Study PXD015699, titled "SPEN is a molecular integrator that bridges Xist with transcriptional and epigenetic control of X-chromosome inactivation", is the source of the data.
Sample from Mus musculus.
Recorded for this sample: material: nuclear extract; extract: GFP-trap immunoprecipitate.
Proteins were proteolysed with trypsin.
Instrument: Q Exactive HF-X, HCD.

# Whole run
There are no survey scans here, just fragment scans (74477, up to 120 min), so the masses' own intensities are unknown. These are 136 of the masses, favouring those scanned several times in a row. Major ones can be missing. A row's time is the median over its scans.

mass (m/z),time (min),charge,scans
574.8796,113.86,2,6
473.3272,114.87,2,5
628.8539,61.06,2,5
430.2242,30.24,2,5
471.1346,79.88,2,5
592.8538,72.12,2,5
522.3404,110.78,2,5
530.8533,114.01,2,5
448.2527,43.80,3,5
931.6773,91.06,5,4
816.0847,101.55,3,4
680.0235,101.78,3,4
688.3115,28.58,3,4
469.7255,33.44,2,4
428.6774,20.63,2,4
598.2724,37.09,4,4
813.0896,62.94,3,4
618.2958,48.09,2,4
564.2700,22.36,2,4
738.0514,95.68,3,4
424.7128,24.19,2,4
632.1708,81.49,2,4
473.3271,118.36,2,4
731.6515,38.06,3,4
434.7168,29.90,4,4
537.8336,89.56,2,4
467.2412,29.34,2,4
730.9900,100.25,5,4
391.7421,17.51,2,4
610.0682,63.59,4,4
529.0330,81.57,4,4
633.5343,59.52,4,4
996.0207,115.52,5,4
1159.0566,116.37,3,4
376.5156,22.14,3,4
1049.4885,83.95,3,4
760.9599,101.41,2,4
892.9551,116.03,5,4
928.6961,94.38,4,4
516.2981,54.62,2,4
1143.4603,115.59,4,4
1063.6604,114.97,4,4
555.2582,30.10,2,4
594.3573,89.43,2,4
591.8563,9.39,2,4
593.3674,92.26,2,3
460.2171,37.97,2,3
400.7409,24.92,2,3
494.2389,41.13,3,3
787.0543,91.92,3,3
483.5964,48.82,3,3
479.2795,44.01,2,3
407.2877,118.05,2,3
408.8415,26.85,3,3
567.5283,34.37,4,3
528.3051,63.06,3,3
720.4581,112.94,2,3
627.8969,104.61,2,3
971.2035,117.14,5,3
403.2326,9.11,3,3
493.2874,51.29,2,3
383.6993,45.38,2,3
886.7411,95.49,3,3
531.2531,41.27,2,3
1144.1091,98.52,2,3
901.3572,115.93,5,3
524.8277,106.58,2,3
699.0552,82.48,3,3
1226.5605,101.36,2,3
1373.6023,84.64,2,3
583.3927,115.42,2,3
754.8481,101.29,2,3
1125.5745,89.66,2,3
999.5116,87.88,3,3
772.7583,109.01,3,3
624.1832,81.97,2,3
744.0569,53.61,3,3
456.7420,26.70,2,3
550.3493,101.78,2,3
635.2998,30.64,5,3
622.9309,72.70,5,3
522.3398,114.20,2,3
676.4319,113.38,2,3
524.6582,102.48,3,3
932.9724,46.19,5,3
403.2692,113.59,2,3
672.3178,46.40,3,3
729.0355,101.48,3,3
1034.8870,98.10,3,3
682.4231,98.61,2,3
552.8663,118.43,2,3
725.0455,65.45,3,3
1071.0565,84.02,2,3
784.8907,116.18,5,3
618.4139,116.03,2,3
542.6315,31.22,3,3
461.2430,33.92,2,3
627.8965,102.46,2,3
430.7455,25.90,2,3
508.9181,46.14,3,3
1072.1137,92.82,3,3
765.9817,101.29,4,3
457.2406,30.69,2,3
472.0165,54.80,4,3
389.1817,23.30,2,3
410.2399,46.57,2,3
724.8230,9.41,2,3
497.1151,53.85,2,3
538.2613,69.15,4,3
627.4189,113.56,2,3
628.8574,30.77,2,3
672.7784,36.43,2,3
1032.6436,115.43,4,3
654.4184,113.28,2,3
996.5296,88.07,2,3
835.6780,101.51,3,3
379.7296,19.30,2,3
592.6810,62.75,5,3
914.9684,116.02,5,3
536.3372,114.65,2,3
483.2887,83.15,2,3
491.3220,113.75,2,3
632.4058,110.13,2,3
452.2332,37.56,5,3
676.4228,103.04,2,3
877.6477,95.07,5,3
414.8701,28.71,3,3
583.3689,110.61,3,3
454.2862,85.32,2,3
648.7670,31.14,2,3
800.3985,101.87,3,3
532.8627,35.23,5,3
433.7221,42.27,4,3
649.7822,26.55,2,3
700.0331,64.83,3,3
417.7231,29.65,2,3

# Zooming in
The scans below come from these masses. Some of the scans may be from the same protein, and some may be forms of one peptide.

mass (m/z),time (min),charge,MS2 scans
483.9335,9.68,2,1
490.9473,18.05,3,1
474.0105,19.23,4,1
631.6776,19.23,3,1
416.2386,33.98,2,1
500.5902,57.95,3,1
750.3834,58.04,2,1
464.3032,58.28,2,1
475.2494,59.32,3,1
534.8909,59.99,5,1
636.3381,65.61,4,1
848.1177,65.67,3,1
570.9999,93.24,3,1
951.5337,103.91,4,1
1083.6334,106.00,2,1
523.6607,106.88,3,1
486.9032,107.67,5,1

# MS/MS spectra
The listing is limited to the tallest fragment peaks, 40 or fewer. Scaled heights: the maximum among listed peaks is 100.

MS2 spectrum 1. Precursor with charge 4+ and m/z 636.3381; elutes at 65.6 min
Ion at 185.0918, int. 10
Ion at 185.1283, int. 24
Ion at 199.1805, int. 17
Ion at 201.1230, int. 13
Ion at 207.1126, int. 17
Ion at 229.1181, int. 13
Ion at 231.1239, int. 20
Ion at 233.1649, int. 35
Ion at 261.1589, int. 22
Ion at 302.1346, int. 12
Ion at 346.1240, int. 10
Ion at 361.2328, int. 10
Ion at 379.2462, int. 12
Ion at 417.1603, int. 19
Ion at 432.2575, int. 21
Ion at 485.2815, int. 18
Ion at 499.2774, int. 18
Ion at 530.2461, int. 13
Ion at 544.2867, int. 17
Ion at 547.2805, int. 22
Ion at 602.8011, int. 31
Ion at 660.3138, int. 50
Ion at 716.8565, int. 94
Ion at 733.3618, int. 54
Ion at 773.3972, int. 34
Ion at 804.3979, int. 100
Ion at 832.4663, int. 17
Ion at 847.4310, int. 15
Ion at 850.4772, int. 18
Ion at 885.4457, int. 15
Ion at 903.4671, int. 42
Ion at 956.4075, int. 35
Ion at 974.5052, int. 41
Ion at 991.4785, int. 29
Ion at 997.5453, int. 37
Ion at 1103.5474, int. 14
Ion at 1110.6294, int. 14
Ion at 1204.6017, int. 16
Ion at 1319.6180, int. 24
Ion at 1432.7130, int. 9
Match: IKHPSVTSFILDTEAVAWDREK [99%]
Fragment assignments: y6 at 804.3979 | y12++ at 716.8565 | y5 at 733.3618 | y11++ at 660.3138 | y7 at 903.4671 | y8 at 974.5052 | b9 at 997.5453 | FI-CO internal at 233.1649 | y13++ at 773.3972 | y10++ at 602.8011 | y11 at 1319.6180 | FI internal at 261.1589 | y4 at 547.2805 | y3 at 432.2575 | DTEA internal at 417.1603 | b9++ at 499.2774 | b8 at 850.4772 | b8-H2O at 832.4663 | y10 at 1204.6017 | b10 at 1110.6294 | y9 at 1103.5474 | LD internal at 229.1181 | VT internal at 201.1230 | TEA internal at 302.1346 | b3 at 379.2462 | PS internal at 185.0918 | DTE internal at 346.1240 | b3-H2O at 361.2328 | y12 at 1432.7130

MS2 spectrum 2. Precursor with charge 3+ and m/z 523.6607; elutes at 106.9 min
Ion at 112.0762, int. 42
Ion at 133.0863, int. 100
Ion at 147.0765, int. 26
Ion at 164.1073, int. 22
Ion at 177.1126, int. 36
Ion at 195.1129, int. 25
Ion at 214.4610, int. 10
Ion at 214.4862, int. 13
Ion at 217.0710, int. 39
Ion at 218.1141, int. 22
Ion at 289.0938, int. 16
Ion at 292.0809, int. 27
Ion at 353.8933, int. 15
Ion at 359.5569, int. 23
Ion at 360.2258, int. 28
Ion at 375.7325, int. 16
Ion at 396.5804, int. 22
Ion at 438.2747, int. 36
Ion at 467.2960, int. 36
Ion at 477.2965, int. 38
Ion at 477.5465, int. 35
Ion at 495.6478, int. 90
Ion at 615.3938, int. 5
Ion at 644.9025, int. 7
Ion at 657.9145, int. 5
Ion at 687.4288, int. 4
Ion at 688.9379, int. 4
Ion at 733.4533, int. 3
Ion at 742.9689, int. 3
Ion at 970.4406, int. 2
Match: unknown

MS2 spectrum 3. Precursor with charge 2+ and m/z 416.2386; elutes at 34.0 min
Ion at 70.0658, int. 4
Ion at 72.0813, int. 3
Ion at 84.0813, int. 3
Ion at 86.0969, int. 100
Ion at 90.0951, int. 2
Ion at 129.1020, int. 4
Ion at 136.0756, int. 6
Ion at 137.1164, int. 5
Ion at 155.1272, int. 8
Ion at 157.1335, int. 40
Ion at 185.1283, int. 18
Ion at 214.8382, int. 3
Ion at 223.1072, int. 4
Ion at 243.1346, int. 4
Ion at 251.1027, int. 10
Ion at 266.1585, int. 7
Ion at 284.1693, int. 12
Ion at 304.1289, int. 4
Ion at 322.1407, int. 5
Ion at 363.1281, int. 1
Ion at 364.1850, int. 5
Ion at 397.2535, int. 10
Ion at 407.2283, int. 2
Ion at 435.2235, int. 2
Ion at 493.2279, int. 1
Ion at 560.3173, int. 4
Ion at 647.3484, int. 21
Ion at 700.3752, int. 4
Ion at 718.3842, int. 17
Match: LASYLEK(+8.01) [99%]
Fragment assignments: imm. L/I at 86.0969 | a2 at 157.1335 | y5 at 647.3484 | b2 at 185.1283 | y6 at 718.3842 | y2 at 284.1693 | SY internal at 251.1027 | y3 at 397.2535 | y1 at 155.1272 | y2-H2O at 266.1585 | imm. Y at 136.0756 | y1-H2O at 137.1164 | ASY internal at 322.1407 | SYL internal at 364.1850 | SY-CO internal at 223.1072 | ASY-H2O internal at 304.1289 | LE internal at 243.1346 | y4 at 560.3173 | y6-H2O at 700.3752 | a4 at 407.2283 | b4 at 435.2235 | SYLE internal at 493.2279

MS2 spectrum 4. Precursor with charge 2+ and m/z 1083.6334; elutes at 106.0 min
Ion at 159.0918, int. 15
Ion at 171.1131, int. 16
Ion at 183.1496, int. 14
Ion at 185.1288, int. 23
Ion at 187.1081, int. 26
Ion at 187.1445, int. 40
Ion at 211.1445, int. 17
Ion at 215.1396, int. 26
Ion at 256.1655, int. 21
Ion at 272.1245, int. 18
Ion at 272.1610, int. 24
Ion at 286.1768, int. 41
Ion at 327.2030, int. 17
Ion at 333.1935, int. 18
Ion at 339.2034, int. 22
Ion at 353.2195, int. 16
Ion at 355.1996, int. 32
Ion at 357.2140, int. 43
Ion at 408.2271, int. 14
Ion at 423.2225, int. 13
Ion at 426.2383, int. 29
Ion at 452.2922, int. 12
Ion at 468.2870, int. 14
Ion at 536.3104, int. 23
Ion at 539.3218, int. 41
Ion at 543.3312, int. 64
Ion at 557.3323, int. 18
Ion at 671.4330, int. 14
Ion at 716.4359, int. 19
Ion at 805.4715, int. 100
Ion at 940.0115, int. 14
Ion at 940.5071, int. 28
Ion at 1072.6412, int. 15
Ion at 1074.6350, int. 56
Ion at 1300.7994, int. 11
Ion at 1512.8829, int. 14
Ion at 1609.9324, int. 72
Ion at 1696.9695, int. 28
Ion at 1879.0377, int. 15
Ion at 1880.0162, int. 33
Match: SVVALSPPDLLPVLYLSLNR [90%]
Fragment assignments: y14++ at 805.4715 | y14 at 1609.9324 | y9 at 1074.6350 | b4 at 357.2140 | b6-H2O at 539.3218 | b3 at 286.1768 | y15 at 1696.9695 | b2 at 187.1081 | ALS internal at 272.1610 | AL internal at 185.1288 | PPDLL internal at 536.3104 | b4-H2O at 339.2034 | b6 at 557.3323 | LP internal at 211.1445 | VA internal at 171.1131 | y13 at 1512.8829 | LP-CO internal at 183.1496 | PPDL internal at 423.2225 | b5-H2O at 452.2922 | y11 at 1300.7994

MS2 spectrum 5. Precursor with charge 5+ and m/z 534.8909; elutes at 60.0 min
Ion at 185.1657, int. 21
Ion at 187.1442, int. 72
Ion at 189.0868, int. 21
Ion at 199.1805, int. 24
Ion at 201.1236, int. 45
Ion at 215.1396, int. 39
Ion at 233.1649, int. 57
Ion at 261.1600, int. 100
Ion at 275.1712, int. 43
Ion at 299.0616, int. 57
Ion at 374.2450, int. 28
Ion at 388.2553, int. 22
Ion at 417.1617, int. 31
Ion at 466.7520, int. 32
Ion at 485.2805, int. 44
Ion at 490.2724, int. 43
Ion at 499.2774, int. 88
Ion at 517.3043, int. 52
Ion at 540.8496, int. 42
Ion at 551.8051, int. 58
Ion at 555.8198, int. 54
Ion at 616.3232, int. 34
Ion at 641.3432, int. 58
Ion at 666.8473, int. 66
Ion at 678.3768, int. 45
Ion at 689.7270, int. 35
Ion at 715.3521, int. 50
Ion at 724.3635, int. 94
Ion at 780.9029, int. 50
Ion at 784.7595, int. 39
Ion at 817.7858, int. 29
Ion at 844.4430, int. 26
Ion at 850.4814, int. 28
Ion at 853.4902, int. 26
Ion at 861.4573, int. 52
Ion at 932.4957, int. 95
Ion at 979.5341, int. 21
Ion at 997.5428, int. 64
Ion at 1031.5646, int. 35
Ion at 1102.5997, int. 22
Against scan 1, this peptide measures about 128.09 Da heavier. The peaks in common include scan 1's b8, b9 and b9++. Moved by the same mass, divided by the ion's charge: that scan's y5 to 861.4573 (y6 here), y6 to 932.4957 (y7 here), y7 to 1031.5646 (y8 here), y8 to 1102.5997 (y9 here), y10++ to 666.8473 (y11++ here).
Match: IKHPSVTSFILDTEAVAWDREKK [90%]
Fragment assignments: FI internal at 261.1600 | y7 at 932.4957 | y12++ at 724.3635 | b9++ at 499.2774 | y11++ at 666.8473 | b9 at 997.5428 | y9++ at 551.8051 | FI-CO internal at 233.1649 | b10++ at 555.8198 | y6 at 861.4573 | y12-H2O++ at 715.3521 | y13++ at 780.9029 | VT internal at 201.1236 | b9-H2O++ at 490.2724 | y8 at 1031.5646 | y10++ at 616.3232 | y7++ at 466.7520 | DTEA internal at 417.1617 | b8 at 850.4814 | FIL internal at 374.2450 | y9 at 1102.5997 | TS internal at 189.0868 | b9-H2O at 979.5341

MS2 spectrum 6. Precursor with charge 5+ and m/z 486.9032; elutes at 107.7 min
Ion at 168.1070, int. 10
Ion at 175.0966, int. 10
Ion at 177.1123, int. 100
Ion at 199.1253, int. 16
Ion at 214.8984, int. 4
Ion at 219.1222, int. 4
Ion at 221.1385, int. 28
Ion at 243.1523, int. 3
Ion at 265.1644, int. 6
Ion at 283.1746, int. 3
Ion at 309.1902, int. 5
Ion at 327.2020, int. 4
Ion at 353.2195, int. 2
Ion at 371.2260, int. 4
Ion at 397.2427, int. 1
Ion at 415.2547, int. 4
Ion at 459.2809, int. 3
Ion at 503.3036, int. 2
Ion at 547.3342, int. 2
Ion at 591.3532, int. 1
Match: none found

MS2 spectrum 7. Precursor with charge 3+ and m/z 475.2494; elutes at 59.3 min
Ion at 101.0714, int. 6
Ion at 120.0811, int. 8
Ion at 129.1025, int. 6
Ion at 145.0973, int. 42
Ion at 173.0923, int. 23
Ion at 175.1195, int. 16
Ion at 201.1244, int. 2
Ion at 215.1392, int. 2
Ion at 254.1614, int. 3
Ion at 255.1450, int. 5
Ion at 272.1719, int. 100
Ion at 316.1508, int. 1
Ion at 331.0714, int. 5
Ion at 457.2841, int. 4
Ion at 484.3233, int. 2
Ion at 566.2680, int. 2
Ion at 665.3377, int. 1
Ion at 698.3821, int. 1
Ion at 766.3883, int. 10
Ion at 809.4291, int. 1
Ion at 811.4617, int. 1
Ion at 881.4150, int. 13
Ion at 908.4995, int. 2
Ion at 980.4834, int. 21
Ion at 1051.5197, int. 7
Match: TAVDTVFRFDPR [65%]
Fragment assignments: y2 at 272.1719 | a2 at 145.0973 | b2 at 173.0923 | y1 at 175.1195 | imm. F at 120.0811 | y2-NH3 at 255.1450 | y2-H2O at 254.1614 | TV internal at 201.1244 | FRFD internal at 566.2680 | VDT internal at 316.1508

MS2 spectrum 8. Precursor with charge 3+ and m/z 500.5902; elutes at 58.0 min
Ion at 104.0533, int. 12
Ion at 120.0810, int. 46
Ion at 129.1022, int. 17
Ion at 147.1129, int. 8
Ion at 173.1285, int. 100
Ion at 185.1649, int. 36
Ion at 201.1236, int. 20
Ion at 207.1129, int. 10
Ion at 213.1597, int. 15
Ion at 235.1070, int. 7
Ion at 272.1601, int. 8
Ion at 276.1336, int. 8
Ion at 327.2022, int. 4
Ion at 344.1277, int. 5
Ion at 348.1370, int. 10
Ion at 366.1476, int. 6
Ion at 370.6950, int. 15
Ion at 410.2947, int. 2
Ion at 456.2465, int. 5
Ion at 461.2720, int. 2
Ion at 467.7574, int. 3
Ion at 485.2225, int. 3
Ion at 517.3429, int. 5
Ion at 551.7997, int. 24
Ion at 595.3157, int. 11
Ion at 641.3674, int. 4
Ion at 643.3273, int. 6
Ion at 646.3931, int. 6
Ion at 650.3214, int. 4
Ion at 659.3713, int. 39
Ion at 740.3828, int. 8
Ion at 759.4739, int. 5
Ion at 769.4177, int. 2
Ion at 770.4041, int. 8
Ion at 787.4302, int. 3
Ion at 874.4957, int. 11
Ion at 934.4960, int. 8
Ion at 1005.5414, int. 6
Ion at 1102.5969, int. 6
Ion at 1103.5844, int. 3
Match: SIMSFFQPTKEGK [99%]
Fragment assignments: a2 at 173.1285 | imm. F at 120.0810 | y6 at 659.3713 | b2 at 201.1236 | y1-H2O at 129.1022 | imm. M at 104.0533 | MSF-H2O internal at 348.1370 | SF-CO internal at 207.1129 | FQ internal at 276.1336 | y7-NH3 at 770.4041 | y1 at 147.1129 | y8 at 934.4960 | SF internal at 235.1070 | MSF internal at 366.1476 | PTKE internal at 456.2465 | PTK internal at 327.2022 | y6-H2O at 641.3674 | y11++ at 650.3214 | y7 at 787.4302 | y8++ at 467.7574 | y7-H2O at 769.4177 | y4 at 461.2720
Likely also present: VIVSPMDLETIRK, charge 3, m/z 500.95; its peaks: b2 at 213.1597 | y4 at 517.3429 | y6 at 759.4739 | y7 at 874.4957 | y8 at 1005.5414 | y9 at 1102.5969

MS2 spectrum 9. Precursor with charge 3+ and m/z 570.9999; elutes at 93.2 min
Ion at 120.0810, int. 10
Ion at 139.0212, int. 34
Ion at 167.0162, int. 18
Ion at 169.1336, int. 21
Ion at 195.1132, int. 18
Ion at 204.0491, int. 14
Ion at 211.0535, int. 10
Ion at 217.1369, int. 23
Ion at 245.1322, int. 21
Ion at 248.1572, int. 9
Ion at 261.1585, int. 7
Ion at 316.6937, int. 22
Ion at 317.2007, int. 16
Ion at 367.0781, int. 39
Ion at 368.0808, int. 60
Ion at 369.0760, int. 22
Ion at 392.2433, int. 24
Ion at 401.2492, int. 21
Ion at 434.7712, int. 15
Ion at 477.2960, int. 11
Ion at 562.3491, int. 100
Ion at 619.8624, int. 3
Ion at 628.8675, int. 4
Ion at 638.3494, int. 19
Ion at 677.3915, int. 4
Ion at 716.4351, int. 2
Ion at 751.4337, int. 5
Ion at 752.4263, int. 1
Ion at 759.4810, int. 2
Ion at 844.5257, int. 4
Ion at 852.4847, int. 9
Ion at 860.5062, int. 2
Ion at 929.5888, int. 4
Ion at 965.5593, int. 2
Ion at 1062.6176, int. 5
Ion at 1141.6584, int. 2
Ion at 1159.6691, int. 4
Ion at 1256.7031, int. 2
Match: LMLPPPPLTISGVFTK [99%]
Fragment assignments: a2 at 217.1369 | b2 at 245.1322 | y6 at 638.3494 | imm. F at 120.0810 | y2 at 248.1572 | y8 at 852.4847 | y7 at 751.4337 | y10 at 1062.6176 | y11 at 1159.6691 | y12++ at 628.8675 | y13++ at 677.3915 | y12-H2O++ at 619.8624 | y9 at 965.5593 | y11-H2O at 1141.6584 | y12 at 1256.7031

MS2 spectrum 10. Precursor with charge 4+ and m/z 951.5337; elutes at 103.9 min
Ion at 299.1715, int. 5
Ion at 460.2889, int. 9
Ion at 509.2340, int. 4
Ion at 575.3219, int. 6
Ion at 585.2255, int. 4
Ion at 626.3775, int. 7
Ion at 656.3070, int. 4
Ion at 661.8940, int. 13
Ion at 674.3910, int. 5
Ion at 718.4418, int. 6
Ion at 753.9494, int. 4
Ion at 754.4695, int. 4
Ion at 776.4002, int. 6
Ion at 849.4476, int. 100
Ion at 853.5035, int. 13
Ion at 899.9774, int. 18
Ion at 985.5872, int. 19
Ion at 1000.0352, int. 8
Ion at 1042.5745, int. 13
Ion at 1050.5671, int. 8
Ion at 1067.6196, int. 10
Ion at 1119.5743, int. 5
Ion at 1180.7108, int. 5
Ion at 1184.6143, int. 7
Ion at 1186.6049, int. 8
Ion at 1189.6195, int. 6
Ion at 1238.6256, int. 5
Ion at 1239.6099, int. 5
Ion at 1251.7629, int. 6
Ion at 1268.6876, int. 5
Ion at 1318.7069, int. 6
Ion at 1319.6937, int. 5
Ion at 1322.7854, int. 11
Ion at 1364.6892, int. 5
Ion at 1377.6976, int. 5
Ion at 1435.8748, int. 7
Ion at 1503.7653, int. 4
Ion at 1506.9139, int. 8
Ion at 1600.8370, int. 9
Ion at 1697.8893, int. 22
Match: LRLGLAEQSVLAALAQAVSLTPPGQEFPTAVVDAGKGK [90%]
Fragment assignments: y17++ at 849.4476 | y17 at 1697.8893 | y18++ at 899.9774 | b17++ at 853.5035 | y11 at 1042.5745 | b13++ at 661.8940 | b13 at 1322.7854 | b10 at 1067.6196 | y16 at 1600.8370 | y5 at 460.2889 | y20++ at 1000.0352 | b15 at 1506.9139 | b14 at 1435.8748 | b12++ at 626.3775 | y24++ at 1184.6143 | b14++ at 718.4418 | b12 at 1251.7629 | y13 at 1318.7069 | y6 at 575.3219 | QAV internal at 299.1715 | b11 at 1180.7108 | y7 at 674.3910 | PPGQE internal at 509.2340 | PPGQEF internal at 656.3070 | y15 at 1503.7653 | b15++ at 753.9494

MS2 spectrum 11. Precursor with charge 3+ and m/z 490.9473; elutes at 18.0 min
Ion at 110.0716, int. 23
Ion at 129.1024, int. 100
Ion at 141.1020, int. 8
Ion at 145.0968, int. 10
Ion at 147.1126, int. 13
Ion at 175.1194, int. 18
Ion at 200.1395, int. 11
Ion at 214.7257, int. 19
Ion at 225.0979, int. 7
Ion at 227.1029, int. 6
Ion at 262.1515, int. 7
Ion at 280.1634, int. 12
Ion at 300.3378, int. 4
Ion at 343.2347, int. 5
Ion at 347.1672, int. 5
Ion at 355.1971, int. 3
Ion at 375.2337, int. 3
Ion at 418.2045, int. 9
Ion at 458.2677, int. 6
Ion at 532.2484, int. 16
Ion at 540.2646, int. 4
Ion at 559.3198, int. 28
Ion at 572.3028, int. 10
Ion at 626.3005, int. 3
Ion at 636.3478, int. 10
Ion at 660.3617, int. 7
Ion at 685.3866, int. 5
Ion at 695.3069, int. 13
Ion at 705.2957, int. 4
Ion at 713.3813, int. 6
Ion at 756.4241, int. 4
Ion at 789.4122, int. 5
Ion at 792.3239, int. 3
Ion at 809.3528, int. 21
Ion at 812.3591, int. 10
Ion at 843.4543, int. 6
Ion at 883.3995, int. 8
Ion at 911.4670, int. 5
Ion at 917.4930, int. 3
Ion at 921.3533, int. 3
Match: AKKPEKETPSSIR [99%]
Fragment assignments: y5 at 559.3198 | y1 at 175.1194 | y5++ at 280.1634 | b2 at 200.1395 | y10++ at 572.3028 | y11++ at 636.3478 | y6 at 660.3617 | y7 at 789.4122 | KPE internal at 355.1971 | y8 at 917.4930 | y3 at 375.2337

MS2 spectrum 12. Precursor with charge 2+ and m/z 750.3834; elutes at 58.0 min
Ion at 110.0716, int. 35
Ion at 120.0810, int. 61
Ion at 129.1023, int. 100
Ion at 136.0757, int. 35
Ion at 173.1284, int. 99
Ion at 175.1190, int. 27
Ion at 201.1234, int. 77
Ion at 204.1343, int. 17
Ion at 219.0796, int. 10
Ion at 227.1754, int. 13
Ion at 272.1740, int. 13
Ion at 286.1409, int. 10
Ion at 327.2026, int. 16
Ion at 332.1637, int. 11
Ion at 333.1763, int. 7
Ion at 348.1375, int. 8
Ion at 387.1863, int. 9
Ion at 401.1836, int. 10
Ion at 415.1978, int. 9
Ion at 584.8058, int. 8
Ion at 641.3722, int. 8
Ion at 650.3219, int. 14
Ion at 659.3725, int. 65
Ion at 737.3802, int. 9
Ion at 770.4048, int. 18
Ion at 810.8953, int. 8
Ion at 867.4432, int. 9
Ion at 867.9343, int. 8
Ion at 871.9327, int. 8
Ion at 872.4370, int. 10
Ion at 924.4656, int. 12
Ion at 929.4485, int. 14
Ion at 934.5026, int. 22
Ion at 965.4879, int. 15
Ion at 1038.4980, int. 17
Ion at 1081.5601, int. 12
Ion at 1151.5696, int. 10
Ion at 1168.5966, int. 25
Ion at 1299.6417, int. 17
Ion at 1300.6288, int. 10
Same neutral mass as scan 8, in a different charge state and at about the same time. Recurring here: scan 8's b2, y6, y8 and y11++.
Match: SIMSFFQPTKEGK [99%]
Fragment assignments: y1-H2O at 129.1023 | a2 at 173.1284 | b2 at 201.1234 | y6 at 659.3725 | imm. F at 120.0810 | y10 at 1168.5966 | y8 at 934.5026 | y7-NH3 at 770.4048 | y11 at 1299.6417 | y2 at 204.1343 | PTK internal at 327.2026 | y11++ at 650.3219 | y9 at 1081.5601 | b3 at 332.1637 | MS internal at 219.0796 | b4-H2O at 401.1836 | y10-NH3 at 1151.5696 | y10++ at 584.8058 | y3 at 333.1763

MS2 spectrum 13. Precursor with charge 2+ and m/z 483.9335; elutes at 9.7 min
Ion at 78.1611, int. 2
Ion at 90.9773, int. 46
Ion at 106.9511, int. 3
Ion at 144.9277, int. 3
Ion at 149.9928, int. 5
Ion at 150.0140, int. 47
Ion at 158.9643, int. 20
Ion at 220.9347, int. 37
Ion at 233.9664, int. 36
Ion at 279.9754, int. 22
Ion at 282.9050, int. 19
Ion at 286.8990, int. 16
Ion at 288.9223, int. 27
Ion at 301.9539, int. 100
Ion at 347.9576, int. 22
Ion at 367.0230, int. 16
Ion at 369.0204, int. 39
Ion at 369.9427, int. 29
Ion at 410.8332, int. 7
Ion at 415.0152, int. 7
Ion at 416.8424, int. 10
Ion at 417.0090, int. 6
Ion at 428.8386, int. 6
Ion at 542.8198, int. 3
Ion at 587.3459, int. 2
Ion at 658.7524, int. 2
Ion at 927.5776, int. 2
Match: no peptide assigned

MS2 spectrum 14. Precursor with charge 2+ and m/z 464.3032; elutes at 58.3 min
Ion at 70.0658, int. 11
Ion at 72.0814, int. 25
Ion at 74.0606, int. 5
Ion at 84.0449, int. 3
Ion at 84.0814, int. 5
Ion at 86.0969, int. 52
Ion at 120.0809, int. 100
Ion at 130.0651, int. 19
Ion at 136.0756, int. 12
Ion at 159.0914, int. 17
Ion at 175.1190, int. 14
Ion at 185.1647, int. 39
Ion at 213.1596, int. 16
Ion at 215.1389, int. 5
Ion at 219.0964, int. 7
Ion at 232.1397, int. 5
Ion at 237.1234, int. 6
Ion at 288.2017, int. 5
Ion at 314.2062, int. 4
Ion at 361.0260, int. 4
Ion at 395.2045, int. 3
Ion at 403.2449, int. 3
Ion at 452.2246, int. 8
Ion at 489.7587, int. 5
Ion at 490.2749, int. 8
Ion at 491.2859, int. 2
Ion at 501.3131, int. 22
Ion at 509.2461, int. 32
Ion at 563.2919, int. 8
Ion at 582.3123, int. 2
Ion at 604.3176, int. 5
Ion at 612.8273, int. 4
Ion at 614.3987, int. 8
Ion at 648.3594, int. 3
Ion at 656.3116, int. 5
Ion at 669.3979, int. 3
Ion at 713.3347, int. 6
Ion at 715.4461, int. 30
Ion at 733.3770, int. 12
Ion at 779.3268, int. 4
Match: LVTLGGVLR [99%]
Fragment assignments: imm. L/I at 86.0969 | a2 at 185.1647 | y7 at 715.4461 | imm. V at 72.0814 | y5 at 501.3131 | b2 at 213.1596 | y1 at 175.1190 | y6 at 614.3987 | y2 at 288.2017 | TL internal at 215.1389 | imm. T at 74.0606 | b3 at 314.2062
Likely also present: RVFSWGFGGYGR, charge 3, m/z 463.57; its peaks: y2 at 232.1397 | y3 at 395.2045 | b3 at 403.2449 | y4 at 452.2246 | b4 at 490.2749 | y5 at 509.2461 | y6 at 656.3116 | y7 at 713.3347 | b6 at 733.3770

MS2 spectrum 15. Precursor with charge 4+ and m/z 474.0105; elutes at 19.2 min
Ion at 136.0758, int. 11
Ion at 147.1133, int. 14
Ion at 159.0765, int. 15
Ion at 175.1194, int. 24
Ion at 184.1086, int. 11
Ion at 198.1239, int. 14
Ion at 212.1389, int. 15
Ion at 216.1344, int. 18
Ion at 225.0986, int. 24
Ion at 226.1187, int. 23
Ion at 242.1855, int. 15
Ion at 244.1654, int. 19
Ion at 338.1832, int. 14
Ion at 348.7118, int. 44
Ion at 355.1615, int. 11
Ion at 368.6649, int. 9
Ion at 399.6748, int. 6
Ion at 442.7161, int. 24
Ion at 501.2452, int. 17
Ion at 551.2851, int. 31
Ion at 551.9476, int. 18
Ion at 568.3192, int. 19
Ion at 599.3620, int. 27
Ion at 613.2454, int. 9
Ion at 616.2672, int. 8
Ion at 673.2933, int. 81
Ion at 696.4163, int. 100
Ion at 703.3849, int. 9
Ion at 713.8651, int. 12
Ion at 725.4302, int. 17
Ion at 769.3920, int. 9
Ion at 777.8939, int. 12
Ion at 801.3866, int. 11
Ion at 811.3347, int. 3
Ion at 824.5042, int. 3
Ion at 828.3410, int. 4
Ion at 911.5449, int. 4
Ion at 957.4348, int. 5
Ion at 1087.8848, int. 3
Match: LKPQEEEQSKPPARGAK [99%]
Fragment assignments: y7 at 696.4163 | y7++ at 348.7118 | y15+++ at 551.2851 | y6 at 599.3620 | b2 at 242.1855 | y1 at 147.1133 | y13++ at 713.8651 | y14++ at 777.8939 | PQE internal at 355.1615 | PQEEE internal at 613.2454 | y14-NH3++ at 769.3920 | y9 at 911.5449 | y8 at 824.5042

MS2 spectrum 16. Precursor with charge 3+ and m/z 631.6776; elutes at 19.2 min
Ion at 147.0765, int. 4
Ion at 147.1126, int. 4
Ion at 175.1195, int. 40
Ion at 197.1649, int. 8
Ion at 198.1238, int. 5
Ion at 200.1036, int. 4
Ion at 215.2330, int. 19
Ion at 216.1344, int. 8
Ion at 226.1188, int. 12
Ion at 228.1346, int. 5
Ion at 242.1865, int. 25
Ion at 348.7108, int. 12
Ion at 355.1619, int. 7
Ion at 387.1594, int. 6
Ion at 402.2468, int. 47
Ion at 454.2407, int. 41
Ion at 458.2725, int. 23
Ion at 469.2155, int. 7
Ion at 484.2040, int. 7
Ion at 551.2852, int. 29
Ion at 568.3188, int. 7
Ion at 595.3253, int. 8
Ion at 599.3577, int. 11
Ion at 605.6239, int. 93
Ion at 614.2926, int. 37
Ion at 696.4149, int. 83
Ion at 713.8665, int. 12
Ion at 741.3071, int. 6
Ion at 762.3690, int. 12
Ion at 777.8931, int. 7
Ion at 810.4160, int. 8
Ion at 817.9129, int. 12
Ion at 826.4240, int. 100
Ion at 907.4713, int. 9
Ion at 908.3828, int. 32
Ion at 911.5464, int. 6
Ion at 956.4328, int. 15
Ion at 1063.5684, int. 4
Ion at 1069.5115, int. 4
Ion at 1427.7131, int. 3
Same neutral mass as scan 15, in a different charge state and at about the same time. Recurring here: that scan's y1, y6, y7, y7++, y9, y13++, y14++ and y15+++.
Match: LKPQEEEQSKPPARGAK [99%]
Fragment assignments: y15++ at 826.4240 | y7 at 696.4149 | y15+++ at 551.2852 | b2 at 242.1865 | y13++ at 713.8665 | y15-NH3++ at 817.9129 | y7++ at 348.7108 | y6 at 599.3577 | PQEE internal at 484.2040 | PQE internal at 355.1619 | y14++ at 777.8931 | PQEEEQ internal at 741.3071 | y9 at 911.5464 | b9 at 1069.5115 | y1 at 147.1126

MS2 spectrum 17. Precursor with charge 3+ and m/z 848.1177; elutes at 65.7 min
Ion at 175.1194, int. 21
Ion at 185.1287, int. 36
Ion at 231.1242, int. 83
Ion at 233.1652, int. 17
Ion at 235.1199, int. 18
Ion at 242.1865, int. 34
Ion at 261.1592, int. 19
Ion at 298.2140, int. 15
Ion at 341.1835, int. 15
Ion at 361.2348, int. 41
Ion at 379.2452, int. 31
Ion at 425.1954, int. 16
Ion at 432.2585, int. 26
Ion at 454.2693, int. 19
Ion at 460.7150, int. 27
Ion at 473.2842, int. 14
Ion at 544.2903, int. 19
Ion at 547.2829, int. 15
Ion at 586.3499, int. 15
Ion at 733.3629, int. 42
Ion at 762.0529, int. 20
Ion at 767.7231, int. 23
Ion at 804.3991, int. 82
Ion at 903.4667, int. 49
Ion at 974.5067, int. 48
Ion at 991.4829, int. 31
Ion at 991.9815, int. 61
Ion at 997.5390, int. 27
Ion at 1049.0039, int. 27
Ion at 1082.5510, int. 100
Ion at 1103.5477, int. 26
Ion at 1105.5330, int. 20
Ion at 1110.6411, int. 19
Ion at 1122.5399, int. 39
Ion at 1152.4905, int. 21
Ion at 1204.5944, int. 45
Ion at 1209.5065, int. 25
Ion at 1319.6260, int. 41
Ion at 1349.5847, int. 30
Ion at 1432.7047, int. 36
Same neutral mass as scan 1, in a different charge state and at about the same time. The peaks in common include scan 1's y5, y6, y7, y8, y9, y10, y11 and y12.
Match: IKHPSVTSFILDTEAVAWDREK [99%]
Fragment assignments: y19++ at 1082.5510 | y6 at 804.3991 | y7 at 903.4667 | y8 at 974.5067 | y10 at 1204.5944 | y5 at 733.3629 | y11 at 1319.6260 | b3-H2O at 361.2348 | y12 at 1432.7047 | b2 at 242.1865 | b3 at 379.2452 | b9 at 997.5390 | y9 at 1103.5477 | y3 at 432.2585 | y20+++ at 767.7231 | FI internal at 261.1592 | HP internal at 235.1199 | FI-CO internal at 233.1652 | y4 at 547.2829

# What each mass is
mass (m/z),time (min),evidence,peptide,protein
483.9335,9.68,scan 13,unassigned,-
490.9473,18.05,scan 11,AKKPEKETPSSIR,Lig1
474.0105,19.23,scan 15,LKPQEEEQSKPPARGAK,Lig1
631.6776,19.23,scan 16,LKPQEEEQSKPPARGAK,Lig1
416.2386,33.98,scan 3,LASYLEK(+8.01),-
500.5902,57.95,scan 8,SIMSFFQPTKEGK,Lig1
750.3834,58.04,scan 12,SIMSFFQPTKEGK,Lig1
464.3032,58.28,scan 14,LVTLGGVLR,Klhl13 (or a close relative)
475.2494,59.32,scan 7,TAVDTVFRFDPR (uncertain),"Klhl13 (or a close relative), if the peptide is right"
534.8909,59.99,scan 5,IKHPSVTSFILDTEAVAWDREKK,Lig1
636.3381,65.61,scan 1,IKHPSVTSFILDTEAVAWDREK,Lig1
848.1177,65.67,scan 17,IKHPSVTSFILDTEAVAWDREK,Lig1
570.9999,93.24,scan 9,LMLPPPPLTISGVFTK,Lig1
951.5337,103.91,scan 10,LRLGLAEQSVLAALAQAVSLTPPGQEFPTAVVDAGKGK,a variant or close relative of Lig1
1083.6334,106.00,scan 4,SVVALSPPDLLPVLYLSLNR,Lig1
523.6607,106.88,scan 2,unassigned,-
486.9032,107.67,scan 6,unassigned,-

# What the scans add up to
- Scans 1, 4, 5, 8, 9, 10, 11, 12, 15, 16 and 17: 8 peptides of DNA ligase 1 (Lig1, P37913) or of its close relatives.